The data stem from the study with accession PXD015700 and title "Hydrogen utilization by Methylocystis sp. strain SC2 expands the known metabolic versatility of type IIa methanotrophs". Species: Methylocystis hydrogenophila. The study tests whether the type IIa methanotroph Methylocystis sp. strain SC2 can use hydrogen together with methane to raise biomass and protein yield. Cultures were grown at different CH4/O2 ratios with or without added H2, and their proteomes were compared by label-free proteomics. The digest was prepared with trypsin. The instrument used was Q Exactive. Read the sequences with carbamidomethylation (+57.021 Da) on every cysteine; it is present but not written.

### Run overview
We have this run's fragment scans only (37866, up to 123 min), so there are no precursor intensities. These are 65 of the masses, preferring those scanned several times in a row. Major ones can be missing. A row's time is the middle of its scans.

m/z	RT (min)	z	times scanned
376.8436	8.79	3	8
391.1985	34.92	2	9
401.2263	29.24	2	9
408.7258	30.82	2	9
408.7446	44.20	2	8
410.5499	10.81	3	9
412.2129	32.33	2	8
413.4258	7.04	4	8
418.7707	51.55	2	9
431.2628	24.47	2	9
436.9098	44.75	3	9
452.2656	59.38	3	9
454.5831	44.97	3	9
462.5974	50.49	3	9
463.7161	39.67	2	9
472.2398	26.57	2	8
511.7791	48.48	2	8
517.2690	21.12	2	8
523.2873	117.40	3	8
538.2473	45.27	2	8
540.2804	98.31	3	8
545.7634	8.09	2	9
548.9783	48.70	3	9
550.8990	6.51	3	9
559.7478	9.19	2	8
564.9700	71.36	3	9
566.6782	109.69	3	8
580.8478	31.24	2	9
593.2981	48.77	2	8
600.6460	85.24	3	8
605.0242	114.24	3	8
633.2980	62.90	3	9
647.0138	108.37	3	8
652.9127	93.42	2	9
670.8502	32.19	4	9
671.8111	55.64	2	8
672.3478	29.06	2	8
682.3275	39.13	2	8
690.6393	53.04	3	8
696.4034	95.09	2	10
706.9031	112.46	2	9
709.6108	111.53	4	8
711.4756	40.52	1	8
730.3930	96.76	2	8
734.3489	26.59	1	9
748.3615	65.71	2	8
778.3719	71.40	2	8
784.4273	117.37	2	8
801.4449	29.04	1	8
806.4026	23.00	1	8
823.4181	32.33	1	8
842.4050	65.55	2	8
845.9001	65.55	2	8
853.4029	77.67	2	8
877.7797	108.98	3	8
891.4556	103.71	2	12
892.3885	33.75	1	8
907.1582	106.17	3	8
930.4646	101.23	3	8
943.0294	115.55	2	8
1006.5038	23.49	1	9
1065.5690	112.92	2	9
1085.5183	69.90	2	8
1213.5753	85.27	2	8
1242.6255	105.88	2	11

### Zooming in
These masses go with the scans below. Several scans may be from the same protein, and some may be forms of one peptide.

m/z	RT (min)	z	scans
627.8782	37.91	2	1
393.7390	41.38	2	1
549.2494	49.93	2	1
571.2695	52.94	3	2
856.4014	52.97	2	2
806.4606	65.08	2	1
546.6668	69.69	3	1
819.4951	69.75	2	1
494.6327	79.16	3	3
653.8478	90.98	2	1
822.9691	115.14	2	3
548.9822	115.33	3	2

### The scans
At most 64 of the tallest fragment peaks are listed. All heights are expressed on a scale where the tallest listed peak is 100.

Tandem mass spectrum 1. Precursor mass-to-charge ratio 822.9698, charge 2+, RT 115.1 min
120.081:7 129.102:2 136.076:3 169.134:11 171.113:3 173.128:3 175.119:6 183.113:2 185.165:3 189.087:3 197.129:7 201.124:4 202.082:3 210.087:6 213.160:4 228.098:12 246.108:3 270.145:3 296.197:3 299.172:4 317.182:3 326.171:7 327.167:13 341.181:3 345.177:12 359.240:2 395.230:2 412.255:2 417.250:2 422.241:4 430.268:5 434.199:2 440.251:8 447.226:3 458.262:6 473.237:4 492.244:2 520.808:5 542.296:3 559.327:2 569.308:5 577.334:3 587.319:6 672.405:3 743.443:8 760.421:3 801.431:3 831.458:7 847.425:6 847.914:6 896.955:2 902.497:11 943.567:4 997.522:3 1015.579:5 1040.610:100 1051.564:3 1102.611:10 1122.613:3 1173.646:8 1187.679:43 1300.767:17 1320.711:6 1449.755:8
Assignments: y1 +R (175.119) | y3 +AL (359.240) | y6 +ALE (672.405) | y7 +A (743.443) | y10 +PTV (1040.610) | y10^2+ (520.808) | y11 +F (1187.679) | y12 +L (1300.767) | b3 +GST (246.108) | b4 +V (345.177) | b5 +L (458.262) | b9 (902.497) | b3-18 (228.098) | b4-18 (327.167) | b5-18 (440.251) | b6-18 (587.319) | a4 (317.182) | a5 (430.268) | int VA (171.113) | int TV-28 (173.128) | int TV-18 (183.113) | int VL-28 (185.165) | int ST (189.087) | int TV (201.124) | int VL (213.160) | imm(F) (120.081)
Top candidate: GSTVLFPTVAALEALR
Conf.: very strong, 98%
Source protein: Cystathionine beta-lyase (metC, A0ABX6EDY7, Methylocystis rosea)

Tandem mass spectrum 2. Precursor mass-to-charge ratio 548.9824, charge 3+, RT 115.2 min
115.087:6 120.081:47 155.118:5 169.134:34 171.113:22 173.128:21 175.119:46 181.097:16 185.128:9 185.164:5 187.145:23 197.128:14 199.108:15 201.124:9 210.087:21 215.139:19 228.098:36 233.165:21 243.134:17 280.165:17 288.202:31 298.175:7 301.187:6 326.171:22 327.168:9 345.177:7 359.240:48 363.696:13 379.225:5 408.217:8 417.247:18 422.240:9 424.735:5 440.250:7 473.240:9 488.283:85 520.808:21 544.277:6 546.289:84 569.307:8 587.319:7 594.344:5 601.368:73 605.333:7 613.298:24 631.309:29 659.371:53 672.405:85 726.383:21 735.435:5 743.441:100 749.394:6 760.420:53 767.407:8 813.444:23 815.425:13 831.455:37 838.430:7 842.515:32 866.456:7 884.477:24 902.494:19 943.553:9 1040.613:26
The same neutral mass as scan 1, at another charge and at about the same time. Shared peaks include scan 1's b4, b9, y1, y3, y6, y7, y10 and y10^2+.
Assignments: y1 +R (175.119) | y2 +L (288.202) | y3 +A (359.240) | y4 +E (488.283) | y5 +L (601.368) | y5^2+ (301.187) | y6 +A (672.405) | y7 +A (743.441) | y8 +V (842.515) | y9 +T (943.553) | y10 +P (1040.613) | y10^2+ (520.808) | y11^2+ +F (594.344) | b4 (345.177) | b6 +LF (605.333) | b9 +PTV (902.494) | b3-18 (228.098) | b4-18 (327.168) | b5-18 (440.250) | b6-18 (587.319) | int VA (171.113) | int TV-28 (173.128) | int PT-18 (181.097) | int AL (185.128) | int PT (199.108) | int TV (201.124) | int LE-28 (215.139) | int LE (243.134) | int PTV-18 (280.165) | int PTV (298.175) | imm(F) (120.081)
Top candidate: GSTVLFPTVAALEALR
Conf.: very strong, 99%
Source protein: Cystathionine beta-lyase (metC, A0ABX6EDY7, Methylocystis rosea)

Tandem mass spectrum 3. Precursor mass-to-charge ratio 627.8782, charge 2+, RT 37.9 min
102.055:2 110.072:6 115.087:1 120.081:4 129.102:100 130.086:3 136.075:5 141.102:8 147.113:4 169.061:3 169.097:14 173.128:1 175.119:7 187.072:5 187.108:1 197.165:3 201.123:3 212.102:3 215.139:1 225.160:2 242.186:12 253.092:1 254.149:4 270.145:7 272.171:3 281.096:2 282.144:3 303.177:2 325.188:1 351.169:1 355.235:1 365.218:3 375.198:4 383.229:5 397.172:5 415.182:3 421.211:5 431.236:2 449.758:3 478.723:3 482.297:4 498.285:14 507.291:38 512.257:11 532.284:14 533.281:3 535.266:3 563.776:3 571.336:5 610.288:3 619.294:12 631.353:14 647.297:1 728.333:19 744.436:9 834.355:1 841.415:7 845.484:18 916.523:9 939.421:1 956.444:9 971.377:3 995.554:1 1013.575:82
Assignments: y1 +R (175.119) | y3 +AG (303.177) | y4 +Q (431.236) | y5 +T (532.284) | y6 +V (631.353) | y7 +L (744.436) | y8 +T (845.484) | y9 +A (916.523) | y10 +P (1013.575) | y10^2+ (507.291) | y11^2+ +K (571.336) | b2 +LK (242.186) | y9-18^2+ (449.758) | y10-18^2+ (498.285) | b2-17 (225.160) | int PA-28 (141.102) | int PA (169.097) | int VT-28 (173.128) | int VT (201.123) | int TL (215.139) | int PAT (270.145) | int PATL (383.229) | int PATLV (482.297)
Top candidate: LKPATLVTQAGR
Conf.: very strong, 99%
Source protein: Cystathionine beta-lyase (metC, A0ABX6EDY7, Methylocystis rosea)

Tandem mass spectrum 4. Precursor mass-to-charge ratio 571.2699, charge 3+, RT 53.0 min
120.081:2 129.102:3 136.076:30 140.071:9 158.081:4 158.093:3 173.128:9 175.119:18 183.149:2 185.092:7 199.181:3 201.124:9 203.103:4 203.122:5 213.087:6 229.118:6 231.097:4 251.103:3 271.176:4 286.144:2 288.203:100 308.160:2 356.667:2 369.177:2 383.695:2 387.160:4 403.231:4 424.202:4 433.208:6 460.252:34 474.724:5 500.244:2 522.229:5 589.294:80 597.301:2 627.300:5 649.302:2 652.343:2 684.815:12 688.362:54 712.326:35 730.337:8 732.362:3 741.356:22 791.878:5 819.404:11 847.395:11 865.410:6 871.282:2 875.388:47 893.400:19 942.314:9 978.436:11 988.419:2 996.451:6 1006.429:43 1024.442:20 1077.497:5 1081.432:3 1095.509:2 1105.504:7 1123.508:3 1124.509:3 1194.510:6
Assignments: y1 +R (175.119) | y2 +L (288.203) | y3 +D (403.231) | y4 +G (460.252) | y5 +E (589.294) | y6 +V (688.362) | y7 +M (819.404) | y10^2+ +RDY (627.300) | y11^2+ +D (684.815) | y12^2+ +I (741.356) | y13^2+ +T (791.878) | b2 +ET (231.097) | b5^2+ +IDR (308.160) | b6 +D (730.337) | b7 +Y (893.400) | b8 +M (1024.442) | b9 +V (1123.508) | y1-17 (158.093) | y2-17 (271.176) | y5-18^2+ (286.144) | b2-18 (213.087) | b5-18 (597.301) | b6-18 (712.326) | b6-18^2+ (356.667) | b7-18 (875.388) | b8-18 (1006.429) | b9-18 (1105.504) | a2 (203.103) | a7 (865.410) | a8 (996.451) | a9 (1095.509) | int ID-28 (201.124) | int ID (229.118) | int DRD (387.160) | int IDRD (500.244) | imm(Y) (136.076) | b9 M+1 (1124.509)
Top candidate: ETIDRDYMVEGDLR
Conf.: very strong, 99%
Source protein: Small ribosomal subunit protein uS13 (rpsM, A0A3G8M672, Methylocystis rosea)

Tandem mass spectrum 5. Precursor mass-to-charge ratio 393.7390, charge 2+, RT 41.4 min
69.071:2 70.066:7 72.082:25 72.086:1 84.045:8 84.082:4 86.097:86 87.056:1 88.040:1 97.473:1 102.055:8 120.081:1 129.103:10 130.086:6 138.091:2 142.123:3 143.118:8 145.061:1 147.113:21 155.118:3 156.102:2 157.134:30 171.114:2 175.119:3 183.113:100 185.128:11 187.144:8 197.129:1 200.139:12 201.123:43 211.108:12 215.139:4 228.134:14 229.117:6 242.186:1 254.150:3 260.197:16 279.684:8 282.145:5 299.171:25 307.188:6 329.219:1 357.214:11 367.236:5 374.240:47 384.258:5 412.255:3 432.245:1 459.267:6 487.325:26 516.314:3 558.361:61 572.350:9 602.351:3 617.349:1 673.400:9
Assignments: y1 +K (147.113) | y2 +I (260.197) | y3 +N (374.240) | y4 +I (487.325) | y5 +A (558.361) | y5^2+ (279.684) | y6^2+ +V (329.219) | b2 +EV (229.117) | y1-18 (129.103) | y1-17 (130.086) | y2-18 (242.186) | y3-17 (357.214) | b2-18 (211.108) | b3-18 (282.145) | a1 (102.055) | a2 (201.123) | int VA-28 (143.118) | int AI-28 (157.134) | int VA (171.114) | int AI (185.128) | int IN-28 (200.139) | int IN (228.134) | int AIN (299.171) | int AINI (412.255) | imm(V) (72.082) | imm(E-18) (84.045) | imm(K-17) (84.082) | imm(L/I) (86.097) | imm(N) (87.056)
Top candidate: EVAINIK
Conf.: very strong, 98%
Source protein: Small ribosomal subunit protein uS13 (rpsM, A0A3G8M672, Methylocystis rosea)

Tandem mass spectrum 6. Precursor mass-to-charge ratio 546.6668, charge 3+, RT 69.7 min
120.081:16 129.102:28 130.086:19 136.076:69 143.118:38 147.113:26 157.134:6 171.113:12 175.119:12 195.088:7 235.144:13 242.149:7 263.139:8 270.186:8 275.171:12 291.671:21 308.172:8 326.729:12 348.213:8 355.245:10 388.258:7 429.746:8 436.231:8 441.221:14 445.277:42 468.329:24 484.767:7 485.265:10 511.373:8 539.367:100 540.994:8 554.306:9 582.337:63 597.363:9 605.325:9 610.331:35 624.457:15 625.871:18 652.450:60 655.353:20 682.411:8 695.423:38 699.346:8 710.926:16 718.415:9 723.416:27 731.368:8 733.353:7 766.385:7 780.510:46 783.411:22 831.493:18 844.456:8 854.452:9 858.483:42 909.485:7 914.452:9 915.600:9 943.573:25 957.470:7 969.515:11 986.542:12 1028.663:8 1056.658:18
Assignments: y1 +K (147.113) | y3 +GA (275.171) | y4 +I (388.258) | y5 +G (445.277) | y6 +H (582.337) | y6^2+ (291.671) | y7 +I (695.423) | y7^2+ (348.213) | y8 +Y (858.483) | y8^2+ (429.746) | y9 +Q (986.542) | b3 +RVV (355.245) | b4 +I (468.329) | b5 +A (539.367) | b5^2+ (270.186) | b6 +L (652.450) | b6^2+ (326.729) | b7 +Q (780.510) | b8 +Y (943.573) | b9 +I (1056.658) | b10^2+ +H (597.363) | b11^2+ +G (625.871) | b12^2+ +I (682.411) | b13^2+ +G (710.926) | y1-18 (129.102) | y1-17 (130.086) | y9-17 (969.515) | y9-17^2+ (485.265) | b2-17^2+ (120.081) | a5 (511.373) | a6 (624.457) | a9 (1028.663) | p-17^3+ (540.994) | int GI-28 (143.118) | int GI (171.113) | int HG (195.088) | int LQ (242.149) | int IHG (308.172) | imm(Y) (136.076)
Top candidate: RVVIALQYIHGIGAK
Conf.: very strong, 99%
Source protein: Small ribosomal subunit protein uS13 (rpsM, A0A3G8M672, Methylocystis rosea)
Apparently also in the isolation window: RDPIAGLMQTIHER, 3+, precursor 546.29. Ions: y1 (175.119) | y3 (441.221) | y4 (554.306) | b6 (610.331) | y5 (655.353) | b7 (723.416) | y6 (783.411) | b8 (854.452) | y7 (914.452)

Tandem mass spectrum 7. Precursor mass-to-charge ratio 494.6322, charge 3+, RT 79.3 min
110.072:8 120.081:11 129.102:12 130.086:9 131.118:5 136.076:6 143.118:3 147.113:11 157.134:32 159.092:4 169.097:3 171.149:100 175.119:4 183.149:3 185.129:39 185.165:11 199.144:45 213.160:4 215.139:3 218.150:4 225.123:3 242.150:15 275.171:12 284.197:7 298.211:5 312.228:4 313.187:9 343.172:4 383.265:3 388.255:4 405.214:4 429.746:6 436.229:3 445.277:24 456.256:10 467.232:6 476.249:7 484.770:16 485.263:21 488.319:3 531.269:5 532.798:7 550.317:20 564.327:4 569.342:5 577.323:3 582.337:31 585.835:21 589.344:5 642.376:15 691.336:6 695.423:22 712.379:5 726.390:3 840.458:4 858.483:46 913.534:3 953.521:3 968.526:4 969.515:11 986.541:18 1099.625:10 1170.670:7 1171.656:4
Against scan 6, the neutral mass is about 156.10 Da lighter. Recurring here: scan 6's y3, y4, y5, y6, y7, y8, y8^2+ and y9. Moved by the same mass: scan 6's b3 to 199.144 (b2 here), b4 to 312.228 (b3 here), b5 to 383.265 (b4 here).
Assignments: y1 +K (147.113) | y2 +A (218.150) | y3 +G (275.171) | y4 +I (388.255) | y5 +G (445.277) | y6 +H (582.337) | y7 +I (695.423) | y8 +Y (858.483) | y8^2+ (429.746) | y9 +Q (986.541) | y10 +L (1099.625) | y10^2+ (550.317) | y11 +A (1170.670) | y11^2+ (585.835) | y12^2+ +I (642.376) | b2 +VV (199.144) | b3 +I (312.228) | b4 +A (383.265) | y1-18 (129.102) | y1-17 (130.086) | y9-17 (969.515) | y9-17^2+ (485.263) | y11-17^2+ (577.323) | a2 (171.149) | int IA-28 (157.134) | int IA (185.129) | int VI-28 (185.165) | int VI (213.160) | int LQ (242.150) | int VIA (284.197) | int IAL (298.211) | int ALQ (313.187) | int LQY (405.214) | int ALQY (476.249) | imm(H) (110.072) | imm(Y) (136.076)
Top candidate: VVIALQYIHGIGAK
Conf.: very strong, 99%
Source protein: Small ribosomal subunit protein uS13 (rpsM, A0A3G8M672, Methylocystis rosea)

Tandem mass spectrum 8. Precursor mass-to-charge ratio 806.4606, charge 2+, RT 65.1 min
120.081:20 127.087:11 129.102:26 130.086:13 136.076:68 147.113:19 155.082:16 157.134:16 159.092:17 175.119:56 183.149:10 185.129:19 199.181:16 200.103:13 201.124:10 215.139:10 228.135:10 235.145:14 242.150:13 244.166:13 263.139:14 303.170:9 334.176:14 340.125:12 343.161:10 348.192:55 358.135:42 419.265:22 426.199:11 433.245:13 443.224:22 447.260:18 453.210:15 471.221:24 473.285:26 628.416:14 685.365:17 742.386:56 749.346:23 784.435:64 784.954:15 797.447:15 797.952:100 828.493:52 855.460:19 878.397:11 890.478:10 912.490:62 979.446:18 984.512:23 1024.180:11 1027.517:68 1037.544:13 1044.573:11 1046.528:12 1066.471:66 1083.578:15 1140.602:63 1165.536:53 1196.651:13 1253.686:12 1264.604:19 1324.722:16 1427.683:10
Assignments: y1 +R (175.119) | y5 (628.416) | y7 +AE (828.493) | y9 +TD (1044.573) | b7 (784.435) | b8 +A (855.460) | b9 +E (984.512) | b10 +V (1083.578) | b11 +L (1196.651) | b12 +Q (1324.722) | p-18^2+ (797.447) | p-17^2+ (797.952)
Top candidate: RVAQLTDAEVLQIR
Conf.: very strong, 99%
Source protein: Small ribosomal subunit protein uS13 (rpsM, A0A3G8M672, Methylocystis rosea)

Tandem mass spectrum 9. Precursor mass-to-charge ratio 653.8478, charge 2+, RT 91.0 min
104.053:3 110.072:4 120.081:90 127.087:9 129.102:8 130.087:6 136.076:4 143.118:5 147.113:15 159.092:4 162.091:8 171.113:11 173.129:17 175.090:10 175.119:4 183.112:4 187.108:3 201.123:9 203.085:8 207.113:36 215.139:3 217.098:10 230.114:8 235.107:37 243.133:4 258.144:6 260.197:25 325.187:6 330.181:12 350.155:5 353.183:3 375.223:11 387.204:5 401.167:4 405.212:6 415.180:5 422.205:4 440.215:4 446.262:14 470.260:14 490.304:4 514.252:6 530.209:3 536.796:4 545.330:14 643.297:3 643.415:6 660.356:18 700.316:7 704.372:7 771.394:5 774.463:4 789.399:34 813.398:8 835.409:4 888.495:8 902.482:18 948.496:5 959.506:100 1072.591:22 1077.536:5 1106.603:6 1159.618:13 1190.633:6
Assignments: y1 +K (147.113) | y2 +L (260.197) | y3 +D (375.223) | y4 +A (446.262) | y5 +V (545.330) | y6 +D (660.356) | y7 +E (789.399) | y8 +L (902.482) | y9 +G (959.506) | y10 +I (1072.591) | y10^2+ (536.796) | y11 +S (1159.618) | b2 +FS (235.107) | b4 +IG (405.212) | y1-18 (129.102) | y1-17 (130.087) | y7-18 (771.394) | b2-18 (217.098) | b3-18 (330.181) | b4-18 (387.204) | a2 (207.113) | int IG-28 (143.118) | int IG (171.113) | int SI-28 (173.129) | int SI-18 (183.112) | int SI (201.123) | int LE-28 (215.139) | int LE (243.133) | int SIG (258.144) | int DVAD (401.167) | int GLED (415.180) | imm(F) (120.081)
Top candidate: FSIGLEDVADLK
Conf.: very strong, 99%
Source protein: Cystathionine beta-lyase (metC, A0ABX6EDY7, Methylocystis rosea)
Apparently also in the isolation window: AMFANMAQALIK, 2+, precursor 654.84. Ions: b2 (203.085) | b3 (350.155) | y6 (643.415) | y8 (888.495) | y10 (1106.603)

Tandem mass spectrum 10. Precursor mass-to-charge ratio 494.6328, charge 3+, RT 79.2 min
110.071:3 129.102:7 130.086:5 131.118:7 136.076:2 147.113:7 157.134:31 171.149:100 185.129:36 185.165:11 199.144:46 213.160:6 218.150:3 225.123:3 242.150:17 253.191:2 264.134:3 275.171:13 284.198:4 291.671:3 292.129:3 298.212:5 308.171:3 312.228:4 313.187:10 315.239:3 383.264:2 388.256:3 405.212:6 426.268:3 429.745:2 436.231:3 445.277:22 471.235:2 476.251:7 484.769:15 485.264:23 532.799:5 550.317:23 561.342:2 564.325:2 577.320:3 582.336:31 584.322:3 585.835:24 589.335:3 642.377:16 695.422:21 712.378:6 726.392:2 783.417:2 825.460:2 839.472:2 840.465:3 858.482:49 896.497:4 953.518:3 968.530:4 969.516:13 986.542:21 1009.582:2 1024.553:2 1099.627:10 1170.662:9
The same precursor as scan 7 and at about the same time. Recurring here: that scan's y8, y8^2+, y9, y10, y10^2+, y11, y11^2+ and y12^2+.
Assignments: y1 +K (147.113) | y2 +A (218.150) | y3 +G (275.171) | y4 +I (388.256) | y5 +G (445.277) | y6 +H (582.336) | y6^2+ (291.671) | y7 +I (695.422) | y8 +Y (858.482) | y8^2+ (429.745) | y9 +Q (986.542) | y10 +L (1099.627) | y10^2+ (550.317) | y11 +A (1170.662) | y11^2+ (585.835) | y12^2+ +I (642.377) | b2 +VV (199.144) | b3 +I (312.228) | b4 +A (383.264) | y1-18 (129.102) | y1-17 (130.086) | y9-17 (969.516) | y9-17^2+ (485.264) | y11-17^2+ (577.320) | a2 (171.149) | int IA-28 (157.134) | int IA (185.129) | int VI-28 (185.165) | int VI (213.160) | int LQ (242.150) | int QY-28 (264.134) | int VIA (284.198) | int QY (292.129) | int IAL (298.212) | int IHG (308.171) | int ALQ (313.187) | int LQY (405.212) | int IALQ (426.268) | int YIHG (471.235) | int ALQY (476.251) | imm(H) (110.071) | imm(Y) (136.076)
Top candidate: VVIALQYIHGIGAK
Conf.: very strong, 99%
Source protein: Small ribosomal subunit protein uS13 (rpsM, A0A3G8M672, Methylocystis rosea)

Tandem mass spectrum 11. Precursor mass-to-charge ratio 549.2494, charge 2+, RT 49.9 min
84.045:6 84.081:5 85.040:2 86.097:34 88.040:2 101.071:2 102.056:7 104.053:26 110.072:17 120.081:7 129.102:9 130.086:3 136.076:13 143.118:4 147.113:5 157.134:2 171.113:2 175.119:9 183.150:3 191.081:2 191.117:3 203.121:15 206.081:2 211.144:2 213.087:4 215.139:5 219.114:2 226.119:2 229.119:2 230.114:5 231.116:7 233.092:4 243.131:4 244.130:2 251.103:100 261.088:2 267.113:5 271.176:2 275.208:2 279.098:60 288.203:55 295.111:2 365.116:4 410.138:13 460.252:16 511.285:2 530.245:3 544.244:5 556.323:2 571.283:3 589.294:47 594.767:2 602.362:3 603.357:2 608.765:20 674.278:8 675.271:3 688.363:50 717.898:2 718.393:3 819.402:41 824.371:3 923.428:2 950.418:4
Against scan 4, the neutral mass is about 614.30 Da lighter. Recurring here: scan 4's y1, y2, y4, y5, y6 and y7. Shifted by that mass: scan 4's b7 to 279.098 (b2 here), b8 to 410.138 (b3 here).
Assignments: y1 +R (175.119) | y2 +L (288.203) | y4 +GD (460.252) | y5 +E (589.294) | y6 +V (688.363) | y7 +M (819.402) | b2 +DY (279.098) | b3 +M (410.138) | y2-17 (271.176) | y5-18 (571.283) | b2-18 (261.088) | a1 (88.040) | a2 (251.103) | int MV-28 (203.121) | int VE (229.119) | int MV (231.116) | int YM (295.111) | imm(E-18) (84.045) | imm(L/I) (86.097) | imm(E) (102.056) | imm(M) (104.053) | imm(Y) (136.076)
Top candidate: DYMVEGDLR
Conf.: very strong, 99%
Source protein: Small ribosomal subunit protein uS13 (rpsM, A0A3G8M672, Methylocystis rosea)

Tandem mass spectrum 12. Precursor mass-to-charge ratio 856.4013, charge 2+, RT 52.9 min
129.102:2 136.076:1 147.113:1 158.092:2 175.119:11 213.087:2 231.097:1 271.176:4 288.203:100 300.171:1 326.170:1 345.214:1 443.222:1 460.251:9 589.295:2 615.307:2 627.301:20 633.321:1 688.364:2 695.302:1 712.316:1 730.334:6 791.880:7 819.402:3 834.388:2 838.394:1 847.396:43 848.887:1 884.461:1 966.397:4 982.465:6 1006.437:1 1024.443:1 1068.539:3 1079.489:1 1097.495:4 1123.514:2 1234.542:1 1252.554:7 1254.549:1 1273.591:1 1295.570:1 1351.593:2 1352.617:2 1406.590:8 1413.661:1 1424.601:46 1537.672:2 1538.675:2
Same neutral mass as scan 4, at another charge and at about the same time. The peaks in common include scan 4's y1, y2, y4, y5, y6, y7, y10^2+ and y13^2+.
Assignments: y1 +R (175.119) | y2 +L (288.203) | y4 +GD (460.251) | y5 +E (589.295) | y6 +V (688.364) | y7 +M (819.402) | y8 +Y (982.465) | y9 +D (1097.495) | y10^2+ +R (627.301) | y13^2+ +TID (791.880) | b2 +ET (231.097) | b5 +IDR (615.307) | b6 +D (730.334) | b8 +YM (1024.443) | b9 +V (1123.514) | b10 +E (1252.554) | b12 +GD (1424.601) | b13 +L (1537.672) | y1-17 (158.092) | y2-17 (271.176) | y4-17 (443.222) | y9-18 (1079.489) | y11-17 (1351.593) | b2-18 (213.087) | b3-18 (326.170) | b8-18 (1006.437) | b10-18 (1234.542) | b12-18 (1406.590) | p-18^2+ (847.396) | imm(Y) (136.076) | b13 M+1 (1538.675)
Top candidate: ETIDRDYMVEGDLR
Conf.: very strong, 99%
Source protein: Small ribosomal subunit protein uS13 (rpsM, A0A3G8M672, Methylocystis rosea)

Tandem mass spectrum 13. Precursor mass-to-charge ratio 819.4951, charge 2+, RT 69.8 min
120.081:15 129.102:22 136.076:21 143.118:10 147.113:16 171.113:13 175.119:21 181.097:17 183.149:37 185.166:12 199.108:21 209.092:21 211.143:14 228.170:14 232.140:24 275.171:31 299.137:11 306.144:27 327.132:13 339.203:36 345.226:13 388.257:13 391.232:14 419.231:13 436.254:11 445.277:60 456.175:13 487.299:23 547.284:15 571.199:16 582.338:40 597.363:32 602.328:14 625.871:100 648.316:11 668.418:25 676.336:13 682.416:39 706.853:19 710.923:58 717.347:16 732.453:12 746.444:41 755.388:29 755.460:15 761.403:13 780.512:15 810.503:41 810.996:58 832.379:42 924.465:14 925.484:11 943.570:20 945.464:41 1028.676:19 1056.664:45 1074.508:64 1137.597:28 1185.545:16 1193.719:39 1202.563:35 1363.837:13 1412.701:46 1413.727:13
Same neutral mass as scan 6, in a different charge state and at about the same time. Shared peaks include that scan's b11^2+, b12^2+, b13^2+, y1, y3, y4, y5 and y6.
Assignments: y1 +K (147.113) | y3 +GA (275.171) | y4 +I (388.257) | y5 +G (445.277) | y6 +H (582.338) | b7 (780.512) | b8 +Y (943.570) | b9 +I (1056.664) | b10 +H (1193.719) | b10^2+ (597.363) | b11^2+ +G (625.871) | b12 +I (1363.837) | b12^2+ (682.416) | b13^2+ +G (710.923) | b14^2+ +A (746.444) | y1-18 (129.102) | p-18^2+ (810.503) | p-17^2+ (810.996) | int GI-28 (143.118) | int GI (171.113) | imm(Y) (136.076)
Top candidate: RVVIALQYIHGIGAK
Conf.: very strong, 99%
Source protein: Small ribosomal subunit protein uS13 (rpsM, A0A3G8M672, Methylocystis rosea)

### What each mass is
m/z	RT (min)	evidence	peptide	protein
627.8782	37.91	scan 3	LKPATLVTQAGR	metC
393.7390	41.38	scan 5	EVAINIK	rpsM
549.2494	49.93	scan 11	DYMVEGDLR	rpsM
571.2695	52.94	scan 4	ETIDRDYMVEGDLR	rpsM
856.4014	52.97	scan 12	ETIDRDYMVEGDLR	rpsM
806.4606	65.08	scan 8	RVAQLTDAEVLQIR	rpsM
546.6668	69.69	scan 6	RVVIALQYIHGIGAK	rpsM
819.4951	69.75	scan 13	RVVIALQYIHGIGAK	rpsM
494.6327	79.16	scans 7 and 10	VVIALQYIHGIGAK	rpsM
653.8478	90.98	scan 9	FSIGLEDVADLK	metC
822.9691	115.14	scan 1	GSTVLFPTVAALEALR	metC
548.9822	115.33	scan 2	GSTVLFPTVAALEALR	metC

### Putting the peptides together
- Scans 1, 2, 3 and 9: 3 peptides of Cystathionine beta-lyase (metC, A0ABX6EDY7, Methylocystis rosea). These scans cover residues 12-23, 39-54 and 370-381 of its 394 residues.
- Scans 4, 5, 6, 7, 8, 10, 11, 12 and 13: 6 peptides of Small ribosomal subunit protein uS13 (rpsM, A0A3G8M672, Methylocystis rosea). These scans cover residues 14-28, 44-71 and 73-79 of its 122 residues.